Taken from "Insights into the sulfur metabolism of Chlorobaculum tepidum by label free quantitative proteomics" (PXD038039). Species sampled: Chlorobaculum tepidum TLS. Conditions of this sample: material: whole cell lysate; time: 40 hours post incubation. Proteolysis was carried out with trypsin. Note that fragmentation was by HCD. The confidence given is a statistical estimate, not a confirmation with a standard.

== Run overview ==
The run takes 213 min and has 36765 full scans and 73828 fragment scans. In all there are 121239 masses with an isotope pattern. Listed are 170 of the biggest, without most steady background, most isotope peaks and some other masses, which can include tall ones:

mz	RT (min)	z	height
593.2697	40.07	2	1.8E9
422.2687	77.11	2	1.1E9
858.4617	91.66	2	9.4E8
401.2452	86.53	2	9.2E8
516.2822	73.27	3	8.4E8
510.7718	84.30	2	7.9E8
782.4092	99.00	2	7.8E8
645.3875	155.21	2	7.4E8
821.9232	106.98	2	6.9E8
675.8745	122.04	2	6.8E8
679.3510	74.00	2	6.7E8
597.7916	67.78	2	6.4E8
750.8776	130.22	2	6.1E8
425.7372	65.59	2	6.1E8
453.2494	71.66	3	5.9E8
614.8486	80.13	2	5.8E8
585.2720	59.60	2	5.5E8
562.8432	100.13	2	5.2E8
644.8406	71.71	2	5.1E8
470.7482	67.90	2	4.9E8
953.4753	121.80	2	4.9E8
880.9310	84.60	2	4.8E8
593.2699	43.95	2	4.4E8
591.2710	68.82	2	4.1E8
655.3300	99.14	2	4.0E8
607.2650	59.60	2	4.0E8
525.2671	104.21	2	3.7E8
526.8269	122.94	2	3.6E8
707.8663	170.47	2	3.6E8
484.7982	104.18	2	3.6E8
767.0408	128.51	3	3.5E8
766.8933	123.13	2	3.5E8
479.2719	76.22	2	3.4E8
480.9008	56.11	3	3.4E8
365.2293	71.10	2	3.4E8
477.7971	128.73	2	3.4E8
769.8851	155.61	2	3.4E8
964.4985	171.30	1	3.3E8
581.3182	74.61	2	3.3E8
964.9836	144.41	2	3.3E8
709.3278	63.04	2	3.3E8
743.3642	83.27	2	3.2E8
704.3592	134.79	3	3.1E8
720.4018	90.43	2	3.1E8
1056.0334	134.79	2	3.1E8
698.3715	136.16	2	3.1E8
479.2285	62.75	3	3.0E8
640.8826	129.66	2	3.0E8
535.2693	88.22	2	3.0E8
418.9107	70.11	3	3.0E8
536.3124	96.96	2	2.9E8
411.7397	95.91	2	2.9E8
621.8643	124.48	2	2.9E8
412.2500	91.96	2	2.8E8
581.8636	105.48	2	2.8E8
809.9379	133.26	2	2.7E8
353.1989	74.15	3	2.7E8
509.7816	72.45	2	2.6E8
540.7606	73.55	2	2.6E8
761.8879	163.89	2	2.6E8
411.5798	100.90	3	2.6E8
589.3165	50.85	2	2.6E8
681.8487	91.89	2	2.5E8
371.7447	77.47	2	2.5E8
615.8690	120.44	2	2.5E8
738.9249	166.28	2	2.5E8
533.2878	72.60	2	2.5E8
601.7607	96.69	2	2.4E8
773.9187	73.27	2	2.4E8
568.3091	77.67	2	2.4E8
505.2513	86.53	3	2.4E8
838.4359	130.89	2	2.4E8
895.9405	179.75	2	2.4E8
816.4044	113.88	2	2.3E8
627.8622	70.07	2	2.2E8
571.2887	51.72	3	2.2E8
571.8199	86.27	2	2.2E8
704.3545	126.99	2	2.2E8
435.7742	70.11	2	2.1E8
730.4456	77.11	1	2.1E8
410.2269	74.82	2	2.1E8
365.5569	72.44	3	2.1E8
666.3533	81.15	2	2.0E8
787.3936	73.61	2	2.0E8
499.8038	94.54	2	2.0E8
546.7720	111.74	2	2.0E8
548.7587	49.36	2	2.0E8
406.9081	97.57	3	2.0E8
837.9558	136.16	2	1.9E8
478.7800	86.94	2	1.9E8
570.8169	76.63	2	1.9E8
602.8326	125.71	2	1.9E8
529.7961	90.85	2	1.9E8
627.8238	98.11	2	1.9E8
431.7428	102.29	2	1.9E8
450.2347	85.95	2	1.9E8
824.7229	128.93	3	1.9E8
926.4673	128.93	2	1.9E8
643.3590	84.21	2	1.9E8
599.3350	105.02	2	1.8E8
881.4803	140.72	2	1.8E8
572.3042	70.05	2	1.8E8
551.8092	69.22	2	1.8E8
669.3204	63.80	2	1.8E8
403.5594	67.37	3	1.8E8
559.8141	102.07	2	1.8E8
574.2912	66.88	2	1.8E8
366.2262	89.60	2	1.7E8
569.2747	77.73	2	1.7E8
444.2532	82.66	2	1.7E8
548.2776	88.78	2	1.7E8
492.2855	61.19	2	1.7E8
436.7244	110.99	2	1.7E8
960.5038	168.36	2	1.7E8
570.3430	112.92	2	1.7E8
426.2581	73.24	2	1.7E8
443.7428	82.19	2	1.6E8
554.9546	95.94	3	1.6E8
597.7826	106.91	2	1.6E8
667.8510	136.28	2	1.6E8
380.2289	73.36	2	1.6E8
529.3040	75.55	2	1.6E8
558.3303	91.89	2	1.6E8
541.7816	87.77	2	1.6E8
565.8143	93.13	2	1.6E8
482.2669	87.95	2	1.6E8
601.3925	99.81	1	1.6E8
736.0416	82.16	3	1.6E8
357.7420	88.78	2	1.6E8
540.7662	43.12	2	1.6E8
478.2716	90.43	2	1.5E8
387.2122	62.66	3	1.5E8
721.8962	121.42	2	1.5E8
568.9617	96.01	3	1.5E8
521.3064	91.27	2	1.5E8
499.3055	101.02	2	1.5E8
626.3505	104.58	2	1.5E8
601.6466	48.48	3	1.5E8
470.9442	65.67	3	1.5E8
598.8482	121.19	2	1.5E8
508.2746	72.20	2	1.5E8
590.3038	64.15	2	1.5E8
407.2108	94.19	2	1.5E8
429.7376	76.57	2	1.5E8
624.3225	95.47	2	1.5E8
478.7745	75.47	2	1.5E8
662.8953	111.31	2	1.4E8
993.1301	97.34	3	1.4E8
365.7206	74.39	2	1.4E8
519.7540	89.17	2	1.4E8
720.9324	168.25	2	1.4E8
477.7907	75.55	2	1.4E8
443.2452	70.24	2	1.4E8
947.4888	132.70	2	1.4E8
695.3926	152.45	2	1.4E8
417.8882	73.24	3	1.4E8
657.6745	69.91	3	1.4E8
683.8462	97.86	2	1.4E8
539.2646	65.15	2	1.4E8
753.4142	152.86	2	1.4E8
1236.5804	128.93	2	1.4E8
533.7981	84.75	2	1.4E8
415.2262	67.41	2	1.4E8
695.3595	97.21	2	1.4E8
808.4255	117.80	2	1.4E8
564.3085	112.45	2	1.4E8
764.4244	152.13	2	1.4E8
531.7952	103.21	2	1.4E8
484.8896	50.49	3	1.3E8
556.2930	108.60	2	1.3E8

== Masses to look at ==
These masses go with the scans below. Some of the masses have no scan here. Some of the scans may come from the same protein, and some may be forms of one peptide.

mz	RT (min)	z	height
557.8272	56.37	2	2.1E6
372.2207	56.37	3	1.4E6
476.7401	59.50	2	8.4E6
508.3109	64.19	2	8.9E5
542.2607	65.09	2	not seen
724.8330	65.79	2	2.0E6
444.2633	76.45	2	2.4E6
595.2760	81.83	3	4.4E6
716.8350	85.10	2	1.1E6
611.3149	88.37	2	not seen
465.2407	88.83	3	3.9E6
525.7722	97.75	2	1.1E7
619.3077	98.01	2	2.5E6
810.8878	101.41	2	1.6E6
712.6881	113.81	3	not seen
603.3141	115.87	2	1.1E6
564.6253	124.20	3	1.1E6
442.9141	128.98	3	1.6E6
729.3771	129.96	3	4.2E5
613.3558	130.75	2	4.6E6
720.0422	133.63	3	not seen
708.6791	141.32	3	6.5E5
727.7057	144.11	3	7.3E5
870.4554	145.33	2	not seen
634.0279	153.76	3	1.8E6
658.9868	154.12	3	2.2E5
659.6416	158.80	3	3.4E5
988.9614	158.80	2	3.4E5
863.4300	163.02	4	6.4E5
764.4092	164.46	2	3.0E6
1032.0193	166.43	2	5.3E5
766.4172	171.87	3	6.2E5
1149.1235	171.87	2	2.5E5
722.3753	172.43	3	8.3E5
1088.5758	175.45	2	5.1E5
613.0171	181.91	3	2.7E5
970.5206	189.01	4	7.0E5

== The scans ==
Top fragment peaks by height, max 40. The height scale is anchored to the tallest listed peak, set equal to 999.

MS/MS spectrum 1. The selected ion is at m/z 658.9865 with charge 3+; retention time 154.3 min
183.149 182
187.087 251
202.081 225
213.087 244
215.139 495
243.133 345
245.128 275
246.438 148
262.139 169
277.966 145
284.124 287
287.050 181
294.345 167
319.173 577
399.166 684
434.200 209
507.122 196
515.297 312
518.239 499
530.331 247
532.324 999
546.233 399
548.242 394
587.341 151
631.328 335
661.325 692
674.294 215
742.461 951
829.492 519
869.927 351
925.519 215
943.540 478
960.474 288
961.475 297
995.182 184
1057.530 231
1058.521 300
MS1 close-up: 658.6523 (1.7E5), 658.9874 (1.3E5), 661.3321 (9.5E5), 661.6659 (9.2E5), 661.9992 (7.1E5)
Peaks accounted for: 661.325 y6; 319.173 y3; 215.139 a2; 548.242 y5; 243.133 b2; 961.475 y9 isotope; 960.474 y9; 284.124 DAP internal; 245.128 y2-NH3; 1057.530 y10; 674.294 PFWGDA internal; 434.200 y4
Proposed peptide: IEPFWGDAPGELLNDGSR at M+2 (confidence 0.90)

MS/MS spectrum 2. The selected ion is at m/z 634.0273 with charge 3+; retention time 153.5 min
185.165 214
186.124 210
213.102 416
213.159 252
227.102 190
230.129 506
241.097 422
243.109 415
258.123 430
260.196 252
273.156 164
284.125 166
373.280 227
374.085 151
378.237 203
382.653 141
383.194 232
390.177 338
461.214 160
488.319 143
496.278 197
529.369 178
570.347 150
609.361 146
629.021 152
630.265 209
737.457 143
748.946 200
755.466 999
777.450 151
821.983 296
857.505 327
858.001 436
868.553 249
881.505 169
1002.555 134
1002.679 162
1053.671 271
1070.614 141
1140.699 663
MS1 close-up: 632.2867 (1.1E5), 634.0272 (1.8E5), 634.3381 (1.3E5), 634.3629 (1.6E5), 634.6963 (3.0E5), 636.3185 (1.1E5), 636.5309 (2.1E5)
Peaks accounted for: 755.466 y7; 1140.699 y11; 230.129 a2; 858.001 y16^2 isotope; 258.123 b2; 243.109 NQ internal; 390.177 FNQ internal; 857.505 y16^2; 821.983 y15^2; 1053.671 y10; 213.159 VI internal; 260.196 y2; 868.553 y8; 383.194 PEGV internal; 373.280 y3; 185.165 VI-CO internal; 186.124 GK internal; 630.265 b5-NH3; 378.237 y7^2; 496.278 PEGVI internal; 227.102 PE internal; 529.369 y5; 284.125 PEG internal; 273.156 SGK internal; 461.214 AFNQ internal; 609.361 PEGVIL internal; 737.457 y7-H2O
Proposed peptide: WAFNQISGKLPEGVILK (confidence 0.99)

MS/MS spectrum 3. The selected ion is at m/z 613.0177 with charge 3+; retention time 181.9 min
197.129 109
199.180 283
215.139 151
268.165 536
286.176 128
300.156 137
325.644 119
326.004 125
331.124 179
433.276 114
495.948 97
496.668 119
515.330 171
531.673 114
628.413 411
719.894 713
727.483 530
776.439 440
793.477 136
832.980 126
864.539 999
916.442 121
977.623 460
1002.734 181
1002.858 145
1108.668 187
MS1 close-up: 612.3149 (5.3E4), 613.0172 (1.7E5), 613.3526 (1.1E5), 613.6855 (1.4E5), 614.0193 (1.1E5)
Peaks accounted for: 864.539 y7; 719.894 y12^2; 268.165 b3-H2O; 727.483 y6; 977.623 y8; 776.439 y13^2; 628.413 y5; 1108.668 y9; 331.124 SEN internal; 515.330 y4; 215.139 TL internal; 286.176 b3; 832.980 y14^2; 197.129 TL-H2O internal
Proposed peptide: ATLLSENMLHVINLLR (confidence 0.99)

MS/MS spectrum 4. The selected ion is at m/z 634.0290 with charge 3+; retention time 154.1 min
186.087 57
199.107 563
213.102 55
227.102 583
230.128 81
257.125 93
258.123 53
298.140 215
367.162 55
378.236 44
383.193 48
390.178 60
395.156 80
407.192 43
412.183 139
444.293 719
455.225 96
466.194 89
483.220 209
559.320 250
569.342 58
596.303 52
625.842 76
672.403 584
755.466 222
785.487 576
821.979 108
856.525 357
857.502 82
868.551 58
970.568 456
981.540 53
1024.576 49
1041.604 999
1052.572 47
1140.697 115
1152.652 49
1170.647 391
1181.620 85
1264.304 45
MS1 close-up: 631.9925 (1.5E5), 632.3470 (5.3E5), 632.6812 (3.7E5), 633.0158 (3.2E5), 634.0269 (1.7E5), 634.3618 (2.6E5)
Same precursor as scan 2. Shared peaks include scan 2's b2, y7, y7^2, y8, y11, y15^2 and y16^2.
Peaks accounted for: 755.466 y7; 1140.697 y11; 821.979 y15^2; 857.502 y16^2; 230.128 a2; 868.551 y8; 258.123 b2; 378.236 y7^2
Proposed peptide: WAFNQISGKLPEGVILK (confidence 0.90)

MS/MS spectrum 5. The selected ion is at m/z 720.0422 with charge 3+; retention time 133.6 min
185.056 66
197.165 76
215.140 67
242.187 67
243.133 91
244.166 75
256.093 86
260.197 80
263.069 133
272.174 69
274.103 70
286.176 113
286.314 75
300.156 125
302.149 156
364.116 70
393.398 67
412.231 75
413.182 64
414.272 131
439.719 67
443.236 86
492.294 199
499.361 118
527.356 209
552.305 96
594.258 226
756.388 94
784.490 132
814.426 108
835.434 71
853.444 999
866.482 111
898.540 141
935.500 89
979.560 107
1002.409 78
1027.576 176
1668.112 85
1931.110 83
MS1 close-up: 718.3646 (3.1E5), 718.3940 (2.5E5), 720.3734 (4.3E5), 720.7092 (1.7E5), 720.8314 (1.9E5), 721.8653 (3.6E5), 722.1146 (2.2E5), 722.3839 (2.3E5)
Peaks accounted for: 853.444 y7; 594.258 PGFYE internal; 527.356 b5; 1027.576 b10-CH4SO; 302.149 PGF internal; 414.272 b4; 499.361 a5; 286.176 TAL internal; 552.305 y4; 756.388 y6; 260.197 y2; 835.434 y7-H2O; 364.116 TM[+15.9949]D internal; 242.187 y2-H2O
Proposed peptide: KTALISQTTM[+15.9949]DVPGFYELK (confidence 0.90)

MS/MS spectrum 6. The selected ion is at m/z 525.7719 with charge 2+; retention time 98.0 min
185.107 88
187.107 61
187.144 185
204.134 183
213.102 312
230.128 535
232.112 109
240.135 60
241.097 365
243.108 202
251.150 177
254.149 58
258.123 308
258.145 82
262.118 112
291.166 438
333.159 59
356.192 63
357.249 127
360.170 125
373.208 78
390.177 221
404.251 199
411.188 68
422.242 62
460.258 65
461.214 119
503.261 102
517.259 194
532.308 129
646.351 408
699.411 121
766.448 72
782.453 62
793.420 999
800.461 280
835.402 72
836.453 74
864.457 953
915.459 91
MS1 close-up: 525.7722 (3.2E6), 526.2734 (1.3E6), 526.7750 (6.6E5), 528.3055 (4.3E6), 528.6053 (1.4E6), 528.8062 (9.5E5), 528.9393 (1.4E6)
Compared with scan 2, this peptide measures about 849.53 Da lighter. The peaks in common include scan 2's b2. Moved by the same mass: scan 2's y10 to 204.134 (y2 here), y11 to 291.166 (y3 here).
Peaks accounted for: 793.420 y7; 864.457 y8; 230.128 a2; 291.166 y3; 646.351 y6; 258.123 b2; 390.177 FNQ internal; 243.108 NQ internal; 404.251 y4; 517.259 parent-NH3^2; 204.134 y2; 532.308 y5; 461.214 AFNQ internal; 262.118 FN internal; 503.261 FNQI internal; 258.145 y5-NH3^2; 356.192 NQI internal; 187.107 y2-NH3
Proposed peptide: WAFNQISGK (confidence 0.99)

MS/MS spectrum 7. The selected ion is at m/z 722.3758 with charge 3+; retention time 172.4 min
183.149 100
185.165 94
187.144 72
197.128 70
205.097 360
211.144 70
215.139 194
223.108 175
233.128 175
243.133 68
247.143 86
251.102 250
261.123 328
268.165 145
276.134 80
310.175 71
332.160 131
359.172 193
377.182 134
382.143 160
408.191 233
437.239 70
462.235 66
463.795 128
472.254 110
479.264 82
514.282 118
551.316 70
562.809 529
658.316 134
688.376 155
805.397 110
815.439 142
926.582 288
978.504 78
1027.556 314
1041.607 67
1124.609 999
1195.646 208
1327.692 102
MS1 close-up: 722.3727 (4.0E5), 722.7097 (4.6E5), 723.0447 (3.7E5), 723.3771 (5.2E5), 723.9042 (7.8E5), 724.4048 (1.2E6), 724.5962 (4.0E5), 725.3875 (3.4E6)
Peaks accounted for: 1124.609 y10; 562.809 y10^2; 205.097 b2; 1027.556 y9; 251.102 SY internal; 1195.646 y11; 215.139 TL internal; 359.172 b4-H2O; 223.108 SY-CO internal; 382.143 SYM internal; 688.376 y6; 377.182 b4; 514.282 y9^2; 472.254 b5-H2O; 183.149 PL-CO internal; 276.134 b3; 187.144 TL-CO internal; 310.175 y2; 437.239 PPLE internal; 211.144 PL internal; 551.316 y5; 197.128 TL-H2O internal; 243.133 LE internal
Proposed peptide: GFATLVSYMAPPLEHAGLYK (confidence 0.90)

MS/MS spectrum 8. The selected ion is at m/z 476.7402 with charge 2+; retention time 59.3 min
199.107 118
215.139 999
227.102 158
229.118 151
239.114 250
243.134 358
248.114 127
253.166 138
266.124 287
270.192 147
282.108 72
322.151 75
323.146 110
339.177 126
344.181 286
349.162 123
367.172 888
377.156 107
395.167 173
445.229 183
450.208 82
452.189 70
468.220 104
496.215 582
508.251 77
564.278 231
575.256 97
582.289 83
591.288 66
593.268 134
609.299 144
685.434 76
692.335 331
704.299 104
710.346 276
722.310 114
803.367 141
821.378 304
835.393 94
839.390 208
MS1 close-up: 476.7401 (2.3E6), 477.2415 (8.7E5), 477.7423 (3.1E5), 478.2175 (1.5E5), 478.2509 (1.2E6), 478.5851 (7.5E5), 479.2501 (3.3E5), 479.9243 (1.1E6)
Peaks accounted for: 215.139 a2; 367.172 GAHT internal; 243.134 b2; 692.335 y7-H2O; 821.378 y8-H2O; 266.124 GAH internal; 344.181 y3; 710.346 y7; 239.114 HT internal; 564.278 y5-H2O; 839.390 y8; 445.229 y4; 395.167 EGAH internal; 227.102 PE internal; 229.118 y2-H2O; 609.299 b6; 199.107 TP internal; 835.393 b8; 582.289 y5; 508.251 b5; 591.288 b6-H2O
Proposed peptide: IEGAHTPEV (confidence 0.99)

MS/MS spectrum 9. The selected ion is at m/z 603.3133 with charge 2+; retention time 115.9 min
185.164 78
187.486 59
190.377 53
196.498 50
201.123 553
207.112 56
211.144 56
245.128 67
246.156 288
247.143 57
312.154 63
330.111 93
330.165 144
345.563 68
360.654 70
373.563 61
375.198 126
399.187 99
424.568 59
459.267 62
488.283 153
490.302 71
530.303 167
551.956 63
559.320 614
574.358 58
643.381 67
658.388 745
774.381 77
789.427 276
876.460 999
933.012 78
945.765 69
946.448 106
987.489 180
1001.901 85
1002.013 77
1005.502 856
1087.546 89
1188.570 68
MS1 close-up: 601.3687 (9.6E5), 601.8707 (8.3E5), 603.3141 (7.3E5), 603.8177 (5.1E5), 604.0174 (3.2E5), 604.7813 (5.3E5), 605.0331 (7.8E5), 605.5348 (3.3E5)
Peaks accounted for: 876.460 y8; 1005.502 y9; 658.388 y6; 559.320 y5; 201.123 b2; 246.156 y2; 789.427 y7; 987.489 y9-H2O; 488.283 y4; 330.165 b3; 375.198 y3; 399.187 b4-H2O; 312.154 b3-H2O
Proposed peptide: SLESMVALEAR (confidence 0.99)

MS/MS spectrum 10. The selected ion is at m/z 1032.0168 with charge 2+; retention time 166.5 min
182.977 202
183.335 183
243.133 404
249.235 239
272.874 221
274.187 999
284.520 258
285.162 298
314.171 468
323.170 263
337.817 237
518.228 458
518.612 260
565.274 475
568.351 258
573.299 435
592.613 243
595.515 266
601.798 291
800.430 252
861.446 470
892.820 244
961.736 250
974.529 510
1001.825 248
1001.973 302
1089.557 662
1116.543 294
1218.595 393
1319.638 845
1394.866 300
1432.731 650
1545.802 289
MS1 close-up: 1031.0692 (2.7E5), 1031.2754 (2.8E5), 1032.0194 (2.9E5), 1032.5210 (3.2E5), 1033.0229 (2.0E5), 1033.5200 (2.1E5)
Peaks accounted for: 1089.557 y9; 1432.731 y12; 974.529 y8; 861.446 y7; 314.171 b3; 243.133 b2
Proposed peptide: LEALGM[+15.9949]ETIDIPAFEELR (confidence 0.90)

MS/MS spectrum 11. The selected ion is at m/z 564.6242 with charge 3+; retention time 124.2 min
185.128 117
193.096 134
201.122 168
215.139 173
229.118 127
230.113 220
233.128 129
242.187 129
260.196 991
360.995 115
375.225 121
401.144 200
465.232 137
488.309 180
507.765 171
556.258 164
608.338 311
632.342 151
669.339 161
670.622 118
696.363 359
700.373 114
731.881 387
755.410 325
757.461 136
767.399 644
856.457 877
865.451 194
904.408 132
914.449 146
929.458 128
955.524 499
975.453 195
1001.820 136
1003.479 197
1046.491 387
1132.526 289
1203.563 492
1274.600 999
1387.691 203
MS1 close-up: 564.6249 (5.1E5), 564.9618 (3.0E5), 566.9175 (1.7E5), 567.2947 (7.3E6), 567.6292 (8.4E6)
Peaks accounted for: 260.196 y2; 767.399 y13^2; 731.881 y12^2; 696.363 y11^2; 230.113 b3; 488.309 y4; 242.187 y2-H2O; 375.225 y3
Proposed peptide: SAAAELNREFDLDLK (confidence 0.90)

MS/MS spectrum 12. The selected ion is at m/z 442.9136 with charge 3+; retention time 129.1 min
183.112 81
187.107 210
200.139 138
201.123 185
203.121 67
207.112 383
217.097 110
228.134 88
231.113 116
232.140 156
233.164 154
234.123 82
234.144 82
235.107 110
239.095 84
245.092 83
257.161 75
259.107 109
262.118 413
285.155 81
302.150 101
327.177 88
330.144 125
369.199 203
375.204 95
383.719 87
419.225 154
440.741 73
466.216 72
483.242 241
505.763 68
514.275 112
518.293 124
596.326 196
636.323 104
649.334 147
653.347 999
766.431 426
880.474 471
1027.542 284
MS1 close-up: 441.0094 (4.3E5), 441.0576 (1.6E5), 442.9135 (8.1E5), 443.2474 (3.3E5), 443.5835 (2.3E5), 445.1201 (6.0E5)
Peaks accounted for: 653.347 y6; 880.474 y8; 766.431 y7; 262.118 FN internal; 1027.542 y9; 483.242 y4; 187.107 b2; 369.199 y3; 596.326 y5; 201.123 SI internal; 232.140 y2; 200.139 NL-CO internal; 514.275 y9^2; 636.323 y6-NH3; 375.204 y7-NH3^2; 228.134 NL internal; 327.177 y6^2; 383.719 y7^2; 234.123 FN-CO internal; 183.112 SI-H2O internal; 285.155 NLG internal; 440.741 y8^2; 466.216 y4-NH3; 505.763 y9-NH3^2
Proposed peptide: VSIFNLGLNHGR (confidence 0.99)

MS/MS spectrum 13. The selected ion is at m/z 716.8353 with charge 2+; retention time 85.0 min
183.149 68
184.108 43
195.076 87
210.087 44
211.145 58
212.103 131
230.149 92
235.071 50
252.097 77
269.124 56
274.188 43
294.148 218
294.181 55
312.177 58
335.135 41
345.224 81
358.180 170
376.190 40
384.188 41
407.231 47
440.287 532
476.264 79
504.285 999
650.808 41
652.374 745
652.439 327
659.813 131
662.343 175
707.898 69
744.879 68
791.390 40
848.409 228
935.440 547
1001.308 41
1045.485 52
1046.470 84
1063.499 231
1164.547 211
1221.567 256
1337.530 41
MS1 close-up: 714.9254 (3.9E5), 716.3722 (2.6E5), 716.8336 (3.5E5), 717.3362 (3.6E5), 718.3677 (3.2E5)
Peaks accounted for: 935.440 y8; 1221.567 y11; 1063.499 y9; 848.409 y7; 1164.547 y10; 662.343 y5; 212.103 b2; 659.813 y12^2; 195.076 b2-NH3; 1046.470 y9-NH3; 345.224 y3; 476.264 y4; 252.097 b3-NH3; 269.124 b3; 1045.485 y9-H2O; 274.188 y2; 184.108 a2; 384.188 PGTQ internal; 650.808 y12-H2O^2; 791.390 y6
Proposed peptide: NPGTQSGEWMAVR (confidence 0.99)

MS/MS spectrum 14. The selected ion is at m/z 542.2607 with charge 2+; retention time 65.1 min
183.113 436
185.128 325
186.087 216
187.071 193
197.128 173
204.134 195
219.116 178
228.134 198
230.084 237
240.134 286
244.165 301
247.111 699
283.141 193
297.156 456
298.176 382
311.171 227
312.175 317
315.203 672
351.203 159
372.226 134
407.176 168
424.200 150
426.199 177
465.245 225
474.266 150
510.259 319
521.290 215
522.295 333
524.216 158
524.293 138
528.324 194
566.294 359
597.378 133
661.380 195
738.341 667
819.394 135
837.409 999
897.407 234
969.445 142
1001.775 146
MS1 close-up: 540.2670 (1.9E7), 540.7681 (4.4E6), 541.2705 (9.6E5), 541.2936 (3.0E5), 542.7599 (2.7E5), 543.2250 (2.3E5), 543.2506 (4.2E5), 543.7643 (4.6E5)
Peaks accounted for: 837.409 y9; 247.111 b2; 738.341 y8; 183.113 b2-CH4SO; 566.294 y6; 510.259 parent-CH4SO^2; 465.245 y5; 204.134 y2; 219.116 a2; 351.203 y3; 819.394 y9-H2O
Proposed peptide: VM[+15.9949]VGDTGGFGK (confidence 0.99)

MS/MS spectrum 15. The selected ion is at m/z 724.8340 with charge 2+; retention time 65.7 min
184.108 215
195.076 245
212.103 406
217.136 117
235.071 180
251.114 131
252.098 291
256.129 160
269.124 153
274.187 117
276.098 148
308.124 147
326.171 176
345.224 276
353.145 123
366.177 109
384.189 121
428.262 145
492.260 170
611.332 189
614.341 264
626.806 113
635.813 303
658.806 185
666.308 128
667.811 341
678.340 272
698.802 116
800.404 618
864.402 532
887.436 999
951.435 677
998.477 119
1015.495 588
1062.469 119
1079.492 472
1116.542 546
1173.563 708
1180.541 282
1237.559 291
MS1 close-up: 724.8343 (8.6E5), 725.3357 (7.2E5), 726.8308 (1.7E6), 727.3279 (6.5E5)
Compared with scan 13, this peptide measures about 16.00 Da heavier. Shared peaks include that scan's b2, b3, y2 and y3. Shifted by that mass: scan 13's y4 to 492.260, y5 to 678.340, y7 to 864.402, y8 to 951.435, y9 to 1079.492.
Peaks accounted for: 887.436 y8-CH4SO; 1173.563 y11-CH4SO; 951.435 y8; 800.404 y7-CH4SO; 1015.495 y9-CH4SO; 1116.542 y10-CH4SO; 864.402 y7; 1079.492 y9; 212.103 b2; 667.811 y12^2; 635.813 y12-CH4SO^2; 1237.559 y11; 252.098 b3-NH3; 1180.541 y10; 345.224 y3; 678.340 y5; 614.341 y5-CH4SO; 195.076 b2-NH3; 184.108 a2; 658.806 y12-H2O^2; 492.260 y4; 256.129 PGT internal; 269.124 b3; 428.262 y4-CH4SO; 251.114 b3-H2O; 353.145 b4-NH3; 384.189 PGTQ internal; 1062.469 y9-NH3; 274.187 y2
Proposed peptide: NPGTQSGEWM[+15.9949]AVR (confidence 0.99)

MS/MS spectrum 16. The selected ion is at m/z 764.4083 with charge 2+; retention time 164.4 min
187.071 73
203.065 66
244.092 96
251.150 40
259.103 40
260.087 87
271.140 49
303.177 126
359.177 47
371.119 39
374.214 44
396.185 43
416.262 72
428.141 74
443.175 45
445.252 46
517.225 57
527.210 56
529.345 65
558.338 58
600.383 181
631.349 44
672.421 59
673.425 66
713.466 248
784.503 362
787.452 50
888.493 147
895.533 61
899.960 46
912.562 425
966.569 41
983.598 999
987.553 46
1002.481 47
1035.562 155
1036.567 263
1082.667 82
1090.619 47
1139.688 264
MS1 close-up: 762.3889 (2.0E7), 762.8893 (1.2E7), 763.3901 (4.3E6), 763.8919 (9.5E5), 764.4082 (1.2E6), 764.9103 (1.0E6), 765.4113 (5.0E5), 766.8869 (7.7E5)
Peaks accounted for: 983.598 y10; 912.562 y9; 784.503 y8; 1139.688 y12; 713.466 y7; 600.383 y6; 303.177 y3; 244.092 GEG internal; 260.087 b3; 1082.667 y11; 428.141 b5-H2O; 187.071 GE internal; 416.262 y4; 203.065 b2; 529.345 y5; 895.533 y9-NH3; 527.210 b6-H2O; 271.140 AQA internal; 966.569 y10-NH3; 371.119 b4-H2O
Proposed peptide: SDGEGVAQALALLGAR (confidence 0.99)

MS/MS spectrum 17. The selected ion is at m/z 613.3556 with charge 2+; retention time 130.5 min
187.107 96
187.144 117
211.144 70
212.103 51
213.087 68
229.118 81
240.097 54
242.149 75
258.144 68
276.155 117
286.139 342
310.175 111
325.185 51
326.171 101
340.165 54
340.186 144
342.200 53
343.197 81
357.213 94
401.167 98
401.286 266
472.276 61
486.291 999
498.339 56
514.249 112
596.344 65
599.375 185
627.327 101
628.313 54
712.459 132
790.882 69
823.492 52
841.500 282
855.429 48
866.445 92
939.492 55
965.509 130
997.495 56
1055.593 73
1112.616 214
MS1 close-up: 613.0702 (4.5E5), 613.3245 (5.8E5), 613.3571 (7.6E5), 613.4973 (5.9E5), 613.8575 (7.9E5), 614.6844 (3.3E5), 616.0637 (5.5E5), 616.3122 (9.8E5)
Peaks accounted for: 486.291 y4; 286.139 b3; 841.500 y7; 1112.616 y10; 599.375 y5; 340.186 PLE internal; 712.459 y6; 276.155 y2; 514.249 b5; 627.327 b6; 401.167 GDVE internal; 229.118 VE internal; 1055.593 y9; 211.144 IP internal; 258.144 a3; 342.200 VEL internal; 823.492 y7-H2O
Proposed peptide: IGDVELIPLEK (confidence 0.99)

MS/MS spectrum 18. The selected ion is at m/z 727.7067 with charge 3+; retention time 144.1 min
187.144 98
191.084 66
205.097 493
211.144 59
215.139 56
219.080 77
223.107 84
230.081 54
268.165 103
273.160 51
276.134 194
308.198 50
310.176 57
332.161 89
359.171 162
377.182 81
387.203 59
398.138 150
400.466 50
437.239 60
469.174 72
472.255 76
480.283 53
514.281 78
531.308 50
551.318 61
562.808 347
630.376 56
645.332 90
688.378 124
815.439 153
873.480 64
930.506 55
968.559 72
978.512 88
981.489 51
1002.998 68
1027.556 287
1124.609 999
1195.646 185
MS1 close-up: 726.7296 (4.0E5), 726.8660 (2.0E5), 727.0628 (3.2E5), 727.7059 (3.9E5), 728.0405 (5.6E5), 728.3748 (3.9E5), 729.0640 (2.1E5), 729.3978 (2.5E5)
Relative to scan 7, this peptide measures about 15.99 Da heavier. Shared peaks include that scan's y2, y5, y6, y9, y9^2, y10, y10^2 and y11.
Peaks accounted for: 1124.609 y10; 205.097 b2; 562.808 y10^2; 1027.556 y9; 276.134 b3; 1195.646 y11; 359.171 b4-H2O; 398.138 SYM[+15.9949] internal; 688.378 y6; 187.144 TL-CO internal; 645.332 PPLEHA internal; 377.182 b4; 514.281 y9^2; 219.080 M[+15.9949]A internal; 472.255 b5-H2O; 469.174 SYM[+15.9949]A internal; 191.084 M[+15.9949]A-CO internal; 551.318 y5; 437.239 PPLE internal; 211.144 PL internal; 310.176 y2; 215.139 TL internal; 930.506 y8; 480.283 y4; 308.198 PPL internal
Proposed peptide: GFATLVSYM[+15.9949]APPLEHAGLYK (confidence 0.99)

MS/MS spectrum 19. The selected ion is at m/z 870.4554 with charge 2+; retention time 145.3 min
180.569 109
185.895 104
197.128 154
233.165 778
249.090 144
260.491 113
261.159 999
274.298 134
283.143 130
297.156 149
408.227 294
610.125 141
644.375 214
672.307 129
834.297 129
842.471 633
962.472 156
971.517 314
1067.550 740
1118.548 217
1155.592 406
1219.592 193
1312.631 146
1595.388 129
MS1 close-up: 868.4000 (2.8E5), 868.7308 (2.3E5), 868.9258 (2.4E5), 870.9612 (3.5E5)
Peaks accounted for: 261.159 b2; 233.165 a2; 842.471 y8; 1155.592 y11-CH4SO; 971.517 y9; 408.227 b3; 1118.548 y10; 644.375 y6; 1219.592 y11; 249.090 TM[+15.9949] internal
Proposed peptide: FLFITM[+15.9949]EPTNNGVLK (confidence 0.99)

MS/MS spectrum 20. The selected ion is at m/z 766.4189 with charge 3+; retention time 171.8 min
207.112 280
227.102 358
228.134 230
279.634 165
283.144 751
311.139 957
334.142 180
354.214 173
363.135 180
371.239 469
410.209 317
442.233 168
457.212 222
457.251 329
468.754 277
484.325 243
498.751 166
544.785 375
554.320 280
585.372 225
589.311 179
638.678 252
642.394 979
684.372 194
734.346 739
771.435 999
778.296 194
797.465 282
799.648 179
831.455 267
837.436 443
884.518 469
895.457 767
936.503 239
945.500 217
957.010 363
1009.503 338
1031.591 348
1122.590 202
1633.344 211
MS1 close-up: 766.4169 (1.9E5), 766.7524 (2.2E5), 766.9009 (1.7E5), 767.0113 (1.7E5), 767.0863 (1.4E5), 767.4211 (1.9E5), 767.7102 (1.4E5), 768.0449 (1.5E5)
Peaks accounted for: 771.435 y7; 642.394 y6; 371.239 y3; 884.518 y8; 837.436 b8; 1031.591 y9; 554.320 b5; 484.325 y4; 936.503 b9; 585.372 y5; 354.214 y3-NH3
Proposed peptide: LPETLPEGVSTAAFLEGTLPVR (confidence 0.90)

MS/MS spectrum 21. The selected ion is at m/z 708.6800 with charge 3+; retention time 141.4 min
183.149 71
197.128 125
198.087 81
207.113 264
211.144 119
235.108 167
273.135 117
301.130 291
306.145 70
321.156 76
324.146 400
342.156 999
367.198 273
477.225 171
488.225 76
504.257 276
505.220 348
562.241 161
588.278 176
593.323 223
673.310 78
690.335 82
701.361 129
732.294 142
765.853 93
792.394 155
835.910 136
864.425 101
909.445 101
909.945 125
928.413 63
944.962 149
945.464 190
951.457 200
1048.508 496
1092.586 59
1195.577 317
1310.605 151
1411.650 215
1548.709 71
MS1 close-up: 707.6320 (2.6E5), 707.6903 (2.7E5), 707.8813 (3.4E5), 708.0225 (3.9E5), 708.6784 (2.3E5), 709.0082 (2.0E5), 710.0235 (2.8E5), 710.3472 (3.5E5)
Peaks accounted for: 207.113 a2; 593.323 y9^2; 945.464 y16^2 isotope; 235.108 b2; 792.394 y13^2; 944.962 y16^2; 835.910 y14^2; 909.945 y15^2 isotope; 909.445 y15^2; 306.145 b3
Proposed peptide: SFAFSPEGDWRESPEILR at M+1 (confidence 0.90)

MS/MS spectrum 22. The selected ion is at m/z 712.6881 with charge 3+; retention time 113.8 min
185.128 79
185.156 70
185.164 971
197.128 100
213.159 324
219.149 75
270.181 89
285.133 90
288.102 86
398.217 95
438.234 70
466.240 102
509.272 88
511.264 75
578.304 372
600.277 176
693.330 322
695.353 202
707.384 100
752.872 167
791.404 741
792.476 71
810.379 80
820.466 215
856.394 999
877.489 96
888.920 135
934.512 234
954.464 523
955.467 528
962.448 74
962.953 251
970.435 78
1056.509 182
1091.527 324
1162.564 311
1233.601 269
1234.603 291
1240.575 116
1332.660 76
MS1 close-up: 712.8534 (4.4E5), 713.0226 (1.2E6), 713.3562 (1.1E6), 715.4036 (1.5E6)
Peaks accounted for: 185.164 a2; 791.404 y6; 954.464 y7; 213.159 b2; 1091.527 y8; 1162.564 y9; 1234.603 y10 isotope; 1233.601 y10; 888.920 y16^2; 466.240 y3; 197.128 PV internal; 1332.660 y11; 962.448 y17^2
Proposed peptide: LVFGTDGNVAAHYPVEQYR (confidence 0.99)
Apparently also in the isolation window: IGVVHGSGIGGM[+15.9949]TVYDQQFR (3+, m/z 713.02): 270.181 b3; 578.304 y4; 693.330 y5; 707.384 b8; 820.466 b9; 856.394 y6; 877.489 b10; 934.512 b11; 955.467 y7; 1056.509 y8

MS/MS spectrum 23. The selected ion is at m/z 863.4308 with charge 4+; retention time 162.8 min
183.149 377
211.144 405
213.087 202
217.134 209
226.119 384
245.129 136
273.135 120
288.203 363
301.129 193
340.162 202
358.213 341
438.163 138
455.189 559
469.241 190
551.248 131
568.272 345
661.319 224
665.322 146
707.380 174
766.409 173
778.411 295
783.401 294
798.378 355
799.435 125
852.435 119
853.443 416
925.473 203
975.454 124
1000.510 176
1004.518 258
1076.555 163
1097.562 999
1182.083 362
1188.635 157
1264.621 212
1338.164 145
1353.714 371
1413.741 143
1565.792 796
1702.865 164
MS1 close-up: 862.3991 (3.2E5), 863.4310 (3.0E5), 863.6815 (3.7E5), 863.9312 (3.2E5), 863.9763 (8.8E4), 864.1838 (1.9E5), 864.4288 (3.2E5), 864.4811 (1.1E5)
Peaks accounted for: 1097.562 y9; 1565.792 y14; 455.189 PQND internal; 853.443 y7; 211.144 b2; 226.119 PQ internal; 183.149 a2; 1353.714 y12; 288.203 y2; 1182.083 y21^2; 568.272 b5; 358.213 PIF internal; 778.411 b7; 783.401 y14^2; 661.319 PDTALY internal; 217.134 PF-CO internal; 925.473 b8; 213.087 DP internal; 340.162 PQN internal; 301.129 YH internal; 469.241 PDAGK internal; 1000.510 y8; 766.409 y6; 1702.865 y15; 665.322 b6; 245.129 PF internal; 551.248 b5-NH3; 273.135 YH-CO internal
Proposed peptide: LPQNDPIFYPDTALYHPDAGKPFSTTFELR (confidence 0.90)

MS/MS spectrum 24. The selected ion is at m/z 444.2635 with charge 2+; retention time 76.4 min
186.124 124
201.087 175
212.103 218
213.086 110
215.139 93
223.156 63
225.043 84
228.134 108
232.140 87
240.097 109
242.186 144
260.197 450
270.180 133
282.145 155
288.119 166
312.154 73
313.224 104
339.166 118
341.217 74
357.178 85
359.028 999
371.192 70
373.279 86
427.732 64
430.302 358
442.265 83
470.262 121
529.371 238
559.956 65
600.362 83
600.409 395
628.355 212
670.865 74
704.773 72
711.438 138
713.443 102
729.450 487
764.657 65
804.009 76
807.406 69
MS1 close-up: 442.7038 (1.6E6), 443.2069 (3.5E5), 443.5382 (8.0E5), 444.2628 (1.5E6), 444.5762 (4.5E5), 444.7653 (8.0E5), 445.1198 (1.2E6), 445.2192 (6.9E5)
Peaks accounted for: 729.450 y7; 260.197 y2; 600.409 y6; 430.302 y4; 529.371 y5; 288.119 b3; 242.186 y2-H2O; 711.438 y7-H2O; 270.180 VGI internal; 228.134 AVG internal; 373.279 y3; 357.178 EAVG internal; 341.217 AVGI internal; 371.192 AEAV internal
Proposed peptide: SAEAVGILK (confidence 0.99)

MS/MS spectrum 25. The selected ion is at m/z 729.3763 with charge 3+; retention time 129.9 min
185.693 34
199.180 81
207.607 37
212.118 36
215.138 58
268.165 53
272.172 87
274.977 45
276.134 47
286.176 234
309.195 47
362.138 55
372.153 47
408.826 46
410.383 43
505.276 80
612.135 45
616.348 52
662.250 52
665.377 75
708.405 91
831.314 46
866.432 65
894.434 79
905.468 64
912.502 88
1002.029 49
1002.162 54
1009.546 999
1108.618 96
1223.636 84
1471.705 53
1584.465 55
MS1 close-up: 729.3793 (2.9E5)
Peaks accounted for: 1009.546 y8; 286.176 b3; 1108.618 y9; 708.405 y5; 912.502 y7; 1223.636 y10; 505.276 y8^2; 894.434 y15^2; 362.138 M[+15.9949]DV internal; 268.165 b3-H2O; 1471.705 y12
Proposed peptide: TALISQTTM[+15.9949]DVPGFYELKR (confidence 0.90)

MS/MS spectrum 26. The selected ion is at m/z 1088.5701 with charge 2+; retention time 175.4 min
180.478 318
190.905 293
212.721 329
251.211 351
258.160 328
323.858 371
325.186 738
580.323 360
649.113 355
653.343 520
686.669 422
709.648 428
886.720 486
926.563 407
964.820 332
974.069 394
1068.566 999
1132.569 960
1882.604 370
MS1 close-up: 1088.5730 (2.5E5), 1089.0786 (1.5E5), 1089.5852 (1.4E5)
Peaks accounted for: none made
Proposed peptide: unidentified

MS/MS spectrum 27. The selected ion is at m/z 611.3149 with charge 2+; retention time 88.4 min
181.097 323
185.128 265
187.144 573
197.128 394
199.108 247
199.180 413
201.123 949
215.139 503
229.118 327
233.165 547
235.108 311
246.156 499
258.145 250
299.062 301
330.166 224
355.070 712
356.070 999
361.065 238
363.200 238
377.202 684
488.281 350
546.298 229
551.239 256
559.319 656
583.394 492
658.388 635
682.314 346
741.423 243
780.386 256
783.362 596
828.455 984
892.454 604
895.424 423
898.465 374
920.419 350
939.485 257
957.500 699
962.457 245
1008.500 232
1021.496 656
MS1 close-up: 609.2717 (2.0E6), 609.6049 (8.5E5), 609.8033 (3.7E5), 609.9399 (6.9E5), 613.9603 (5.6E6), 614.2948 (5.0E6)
Compared with scan 9, this peptide measures about 16.00 Da heavier. Shared peaks include that scan's b2, b3, y2, y4, y5 and y6. Moved by the same mass: that scan's y8 to 892.454, y9 to 1021.496.
Peaks accounted for: 828.455 y8-CH4SO; 201.123 b2; 957.500 y9-CH4SO; 1021.496 y9; 559.319 y5; 658.388 y6; 892.454 y8; 246.156 y2; 488.281 y4; 741.423 y7-CH4SO; 330.166 b3
Proposed peptide: SLESM[+15.9949]VALEAR (confidence 0.90)

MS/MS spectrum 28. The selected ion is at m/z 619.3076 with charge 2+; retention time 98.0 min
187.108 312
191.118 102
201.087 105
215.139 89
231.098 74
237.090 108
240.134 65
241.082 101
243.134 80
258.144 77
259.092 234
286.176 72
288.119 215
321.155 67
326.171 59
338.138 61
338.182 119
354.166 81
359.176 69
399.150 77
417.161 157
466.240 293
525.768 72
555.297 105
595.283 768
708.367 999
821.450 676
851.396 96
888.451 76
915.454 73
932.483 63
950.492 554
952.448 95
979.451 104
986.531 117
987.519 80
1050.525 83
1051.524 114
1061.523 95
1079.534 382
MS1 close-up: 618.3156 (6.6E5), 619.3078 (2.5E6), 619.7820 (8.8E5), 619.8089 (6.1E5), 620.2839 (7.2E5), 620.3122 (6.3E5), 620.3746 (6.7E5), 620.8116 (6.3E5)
Peaks accounted for: 708.367 y5; 595.283 y4; 821.450 y6; 950.492 y7; 1079.534 y8; 466.240 y3; 259.092 EE internal; 288.119 b3; 417.161 b4; 338.182 y2; 201.087 AE internal; 241.082 EE-H2O internal; 1061.523 y8-H2O; 215.139 EL-CO internal; 243.134 EL internal; 399.150 b4-H2O; 231.098 EE-CO internal; 321.155 y2-NH3; 932.483 y7-H2O
Proposed peptide: SAEELLEQYR (confidence 0.99)

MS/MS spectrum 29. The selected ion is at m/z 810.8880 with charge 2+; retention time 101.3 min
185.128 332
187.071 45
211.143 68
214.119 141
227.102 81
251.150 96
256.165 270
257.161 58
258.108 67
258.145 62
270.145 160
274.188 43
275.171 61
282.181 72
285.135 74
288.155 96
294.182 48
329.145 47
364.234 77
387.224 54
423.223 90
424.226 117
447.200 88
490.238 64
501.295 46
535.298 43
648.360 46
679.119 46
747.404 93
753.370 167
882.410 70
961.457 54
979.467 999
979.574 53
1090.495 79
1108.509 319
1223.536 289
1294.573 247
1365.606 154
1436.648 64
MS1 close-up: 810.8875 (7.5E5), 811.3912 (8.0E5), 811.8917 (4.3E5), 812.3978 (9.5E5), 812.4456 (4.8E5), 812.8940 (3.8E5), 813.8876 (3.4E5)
Peaks accounted for: 979.467 y8; 185.128 b2; 1108.509 y9; 1223.536 y10; 256.165 b3; 1294.573 y11; 753.370 y6; 1365.606 y12; 214.119 AAA internal; 227.102 EP internal; 1090.495 y9-H2O; 882.410 y7; 258.108 AAD internal; 1436.648 y13; 490.238 y8^2; 257.161 y2-NH3; 961.457 y8-H2O; 329.145 AAAD internal; 187.071 AD internal; 535.298 y4; 274.188 y2
Proposed peptide: LAAAADEPESMNFVR (confidence 0.99)

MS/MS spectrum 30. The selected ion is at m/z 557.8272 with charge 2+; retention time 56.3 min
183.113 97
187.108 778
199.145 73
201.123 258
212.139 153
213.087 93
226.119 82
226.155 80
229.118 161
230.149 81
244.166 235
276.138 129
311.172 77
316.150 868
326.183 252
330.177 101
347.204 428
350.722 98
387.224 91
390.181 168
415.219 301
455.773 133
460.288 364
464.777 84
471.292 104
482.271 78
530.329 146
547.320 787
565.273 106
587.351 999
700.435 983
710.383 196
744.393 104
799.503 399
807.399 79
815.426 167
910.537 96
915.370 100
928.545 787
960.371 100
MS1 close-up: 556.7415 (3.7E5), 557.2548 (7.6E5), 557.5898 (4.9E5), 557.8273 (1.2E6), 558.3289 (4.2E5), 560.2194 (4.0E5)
Peaks accounted for: 587.351 y6; 700.435 y7; 316.150 b3; 928.545 y9; 187.108 b2; 799.503 y8; 415.219 b4; 201.123 VE-CO internal; 244.166 y2; 229.118 VE internal; 212.139 TK-H2O internal; 530.329 y5; 455.773 y9-H2O^2; 350.722 y7^2; 910.537 y9-H2O; 387.224 a4; 464.777 y9^2; 230.149 TK internal; 226.155 y2-H2O
Proposed peptide: SVEVLGGTKPK (confidence 0.99)
Apparently also in the isolation window: M[+15.9949]KNPDEDNYSITAR (3+, m/z 557.25): 276.138 b2; 347.204 y3; 390.181 b3; 460.288 y4; 547.320 y5; 710.383 y6; 960.371 b8

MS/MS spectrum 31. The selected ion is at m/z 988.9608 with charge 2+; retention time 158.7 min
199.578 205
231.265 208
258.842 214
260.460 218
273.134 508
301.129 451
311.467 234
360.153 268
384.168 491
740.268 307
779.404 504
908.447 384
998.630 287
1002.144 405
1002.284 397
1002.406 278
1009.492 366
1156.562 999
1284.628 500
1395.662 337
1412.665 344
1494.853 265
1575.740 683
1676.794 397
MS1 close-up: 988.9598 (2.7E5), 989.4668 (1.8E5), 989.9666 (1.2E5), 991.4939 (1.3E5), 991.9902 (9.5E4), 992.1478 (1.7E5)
Peaks accounted for: 1156.562 y9; 1575.740 y12; 273.134 a2; 779.404 y6; 1284.628 y10; 384.168 b3-H2O; 301.129 b2; 1676.794 y13; 908.447 y7; 1009.492 y8; 1395.662 y11-NH3
Proposed peptide: NWTYQQFTETFLQDR (confidence 0.99)

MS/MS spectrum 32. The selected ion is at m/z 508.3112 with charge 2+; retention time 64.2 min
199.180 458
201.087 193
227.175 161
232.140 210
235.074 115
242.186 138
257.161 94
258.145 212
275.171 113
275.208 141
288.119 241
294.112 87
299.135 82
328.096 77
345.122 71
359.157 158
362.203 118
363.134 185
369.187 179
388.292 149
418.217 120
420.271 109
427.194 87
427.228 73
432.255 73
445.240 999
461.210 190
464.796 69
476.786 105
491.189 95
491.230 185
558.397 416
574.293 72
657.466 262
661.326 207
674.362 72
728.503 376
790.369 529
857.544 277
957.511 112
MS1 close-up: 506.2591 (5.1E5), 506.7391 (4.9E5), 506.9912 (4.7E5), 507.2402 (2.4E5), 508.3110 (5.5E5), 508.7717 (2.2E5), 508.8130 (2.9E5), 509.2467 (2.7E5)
Against scan 24, the neutral mass is about 128.10 Da heavier. Shared peaks include scan 24's b3. Shifted by that mass: that scan's y2 to 388.292 (y3 here), y4 to 558.397 (y5 here), y5 to 657.466 (y6 here), y6 to 728.503 (y7 here), y7 to 857.544 (y8 here).
Peaks accounted for: 558.397 y5; 728.503 y7; 857.544 y8; 657.466 y6; 288.119 b3; 359.157 b4; 388.292 y3; 275.208 y2; 420.271 y8-H2O^2; 464.796 y9^2
Proposed peptide: SAEAVGILKK (confidence 0.99)

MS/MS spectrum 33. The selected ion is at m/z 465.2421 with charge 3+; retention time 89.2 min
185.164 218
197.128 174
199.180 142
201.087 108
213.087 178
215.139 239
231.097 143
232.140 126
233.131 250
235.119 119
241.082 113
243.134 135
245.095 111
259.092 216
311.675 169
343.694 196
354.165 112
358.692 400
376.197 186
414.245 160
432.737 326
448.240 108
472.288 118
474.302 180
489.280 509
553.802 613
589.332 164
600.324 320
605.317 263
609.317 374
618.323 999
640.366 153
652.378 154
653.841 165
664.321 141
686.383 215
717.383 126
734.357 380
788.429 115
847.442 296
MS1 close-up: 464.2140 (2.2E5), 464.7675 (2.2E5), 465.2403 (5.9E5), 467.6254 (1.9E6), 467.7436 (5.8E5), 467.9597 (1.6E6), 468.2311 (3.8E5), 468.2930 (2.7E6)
Peaks accounted for: 618.323 y9^2; 553.802 y8^2; 489.280 y7^2; 734.357 y5-NH3; 609.317 y9-H2O^2; 432.737 y6^2; 847.442 y6-NH3; 605.317 y4-NH3; 215.139 EL-CO internal; 259.092 EE internal; 376.197 y5^2; 311.675 y4^2; 653.841 y10^2; 231.097 EE-CO internal; 243.134 EL internal; 241.082 EE-H2O internal; 201.087 AE internal
Proposed peptide: SAEELLEQYRR (confidence 0.99)

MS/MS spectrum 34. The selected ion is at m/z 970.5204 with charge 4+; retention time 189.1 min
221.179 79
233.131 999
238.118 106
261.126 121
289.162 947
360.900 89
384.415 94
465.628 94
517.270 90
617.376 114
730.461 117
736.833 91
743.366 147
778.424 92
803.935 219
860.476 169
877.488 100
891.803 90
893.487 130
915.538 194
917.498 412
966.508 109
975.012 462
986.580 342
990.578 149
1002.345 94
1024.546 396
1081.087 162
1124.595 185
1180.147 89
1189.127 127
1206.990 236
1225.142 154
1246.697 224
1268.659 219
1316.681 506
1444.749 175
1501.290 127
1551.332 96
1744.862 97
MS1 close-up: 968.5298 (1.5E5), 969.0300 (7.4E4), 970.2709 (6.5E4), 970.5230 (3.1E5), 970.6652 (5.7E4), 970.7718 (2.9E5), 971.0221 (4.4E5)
Peaks accounted for: 233.131 a2; 289.162 y2; 1316.681 y24^2; 975.012 y17^2; 917.498 y16^2; 1024.546 y18^2; 1246.697 b12; 803.935 y14^2; 1124.595 y20^2; 1444.749 y27^2; 860.476 y15^2; 1081.087 y19^2; 990.578 b9; 743.366 y6; 1501.290 y28^2; 1189.127 y21^2; 261.126 b2; 617.376 PLGLHV internal; 966.508 y17-NH3^2; 877.488 b8; 778.424 b7; 517.270 y4
Proposed peptide: M[+15.9949]IPLGLHVLGQAPSAESLVDNLALLVSHSRPELDNR at M+1 (confidence 0.90)

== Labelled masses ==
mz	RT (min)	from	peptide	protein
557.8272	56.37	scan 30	SVEVLGGTKPK	bchH-1
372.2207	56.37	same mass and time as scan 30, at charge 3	SVEVLGGTKPK	bchH-1
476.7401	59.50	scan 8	IEGAHTPEV	bchH-1
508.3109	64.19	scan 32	SAEAVGILKK	bchH-1
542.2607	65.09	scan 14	VM[+15.9949]VGDTGGFGK	bchH-1
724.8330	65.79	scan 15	NPGTQSGEWM[+15.9949]AVR	ispH
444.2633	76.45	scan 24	SAEAVGILK	bchH-1
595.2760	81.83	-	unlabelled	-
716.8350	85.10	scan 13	NPGTQSGEWMAVR	ispH
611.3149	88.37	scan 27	SLESM[+15.9949]VALEAR	bchH-1
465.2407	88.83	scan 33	SAEELLEQYRR	bchH-1
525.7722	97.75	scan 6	WAFNQISGK	6-carboxy-5,6,7,8-tetrahydropterin synthase (Q8KCI4)
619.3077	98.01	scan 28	SAEELLEQYR	bchH-1
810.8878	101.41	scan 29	LAAAADEPESMNFVR	bchH-1
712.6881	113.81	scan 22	LVFGTDGNVAAHYPVEQYR	bchH-1
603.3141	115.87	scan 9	SLESMVALEAR	bchH-1
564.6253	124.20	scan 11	SAAAELNREFDLDLK	bchH-1
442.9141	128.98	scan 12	VSIFNLGLNHGR	bchH-1
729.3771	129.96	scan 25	TALISQTTM[+15.9949]DVPGFYELKR	ispH
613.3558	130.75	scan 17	IGDVELIPLEK	bchH-1
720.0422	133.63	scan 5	KTALISQTTM[+15.9949]DVPGFYELK	ispH
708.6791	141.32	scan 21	SFAFSPEGDWRESPEILR at M+1	bchH-1
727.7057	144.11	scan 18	GFATLVSYM[+15.9949]APPLEHAGLYK	bchH-1
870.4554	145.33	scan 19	FLFITM[+15.9949]EPTNNGVLK	bchH-1
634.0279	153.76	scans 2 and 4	WAFNQISGKLPEGVILK	6-carboxy-5,6,7,8-tetrahydropterin synthase (Q8KCI4)
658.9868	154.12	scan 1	IEPFWGDAPGELLNDGSR at M+2	bchH-1
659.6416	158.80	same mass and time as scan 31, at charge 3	NWTYQQFTETFLQDR	bchH-1
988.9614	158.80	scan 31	NWTYQQFTETFLQDR	bchH-1
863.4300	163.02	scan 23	LPQNDPIFYPDTALYHPDAGKPFSTTFELR	bchH-1
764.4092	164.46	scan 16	SDGEGVAQALALLGAR	bchH-1
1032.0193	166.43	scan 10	LEALGM[+15.9949]ETIDIPAFEELR	ispH
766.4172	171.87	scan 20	LPETLPEGVSTAAFLEGTLPVR	bchH-1
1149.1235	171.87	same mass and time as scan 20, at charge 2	LPETLPEGVSTAAFLEGTLPVR	bchH-1
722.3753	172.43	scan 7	GFATLVSYMAPPLEHAGLYK	bchH-1
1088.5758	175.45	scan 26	unlabelled	-
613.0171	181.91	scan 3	ATLLSENMLHVINLLR	bchH-1
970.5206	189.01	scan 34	M[+15.9949]IPLGLHVLGQAPSAESLVDNLALLVSHSRPELDNR at M+1	bchH-1

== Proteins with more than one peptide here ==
- Scans 1, 3, 7, 8, 9, 11, 12, 14, 16, 17, 18, 19, 20, 21, 22, 23, 24, 27, 28, 29, 30, 31, 32, 33 and 34: 23 peptides of magnesium chelatase (bchH-1, Q8KB39). These scans cover residues 3-44, 195-224, 246-261, 318-327, 475-493, 502-519, 628-647, 707-742, 791-812, 904-914, 935-950, 959-969, 1002-1016, 1073-1090, 1126-1147, 1153-1163, 1205-1219 and 1270-1278 of its 1278 residues.
- Scans 2, 4 and 6: 2 peptides of 6-carboxy-5,6,7,8-tetrahydropterin synthase (CT1437, Q8KCI4). These scans cover residues 145-161 of its 178 residues.
- Scans 5, 10, 13, 15 and 25: 4 peptides of 4-hydroxy-3-methylbut-2-enyl diphosphate reductase (ispH, Q8KFN9). These scans cover residues 49-66, 161-180 and 193-205 of its 332 residues.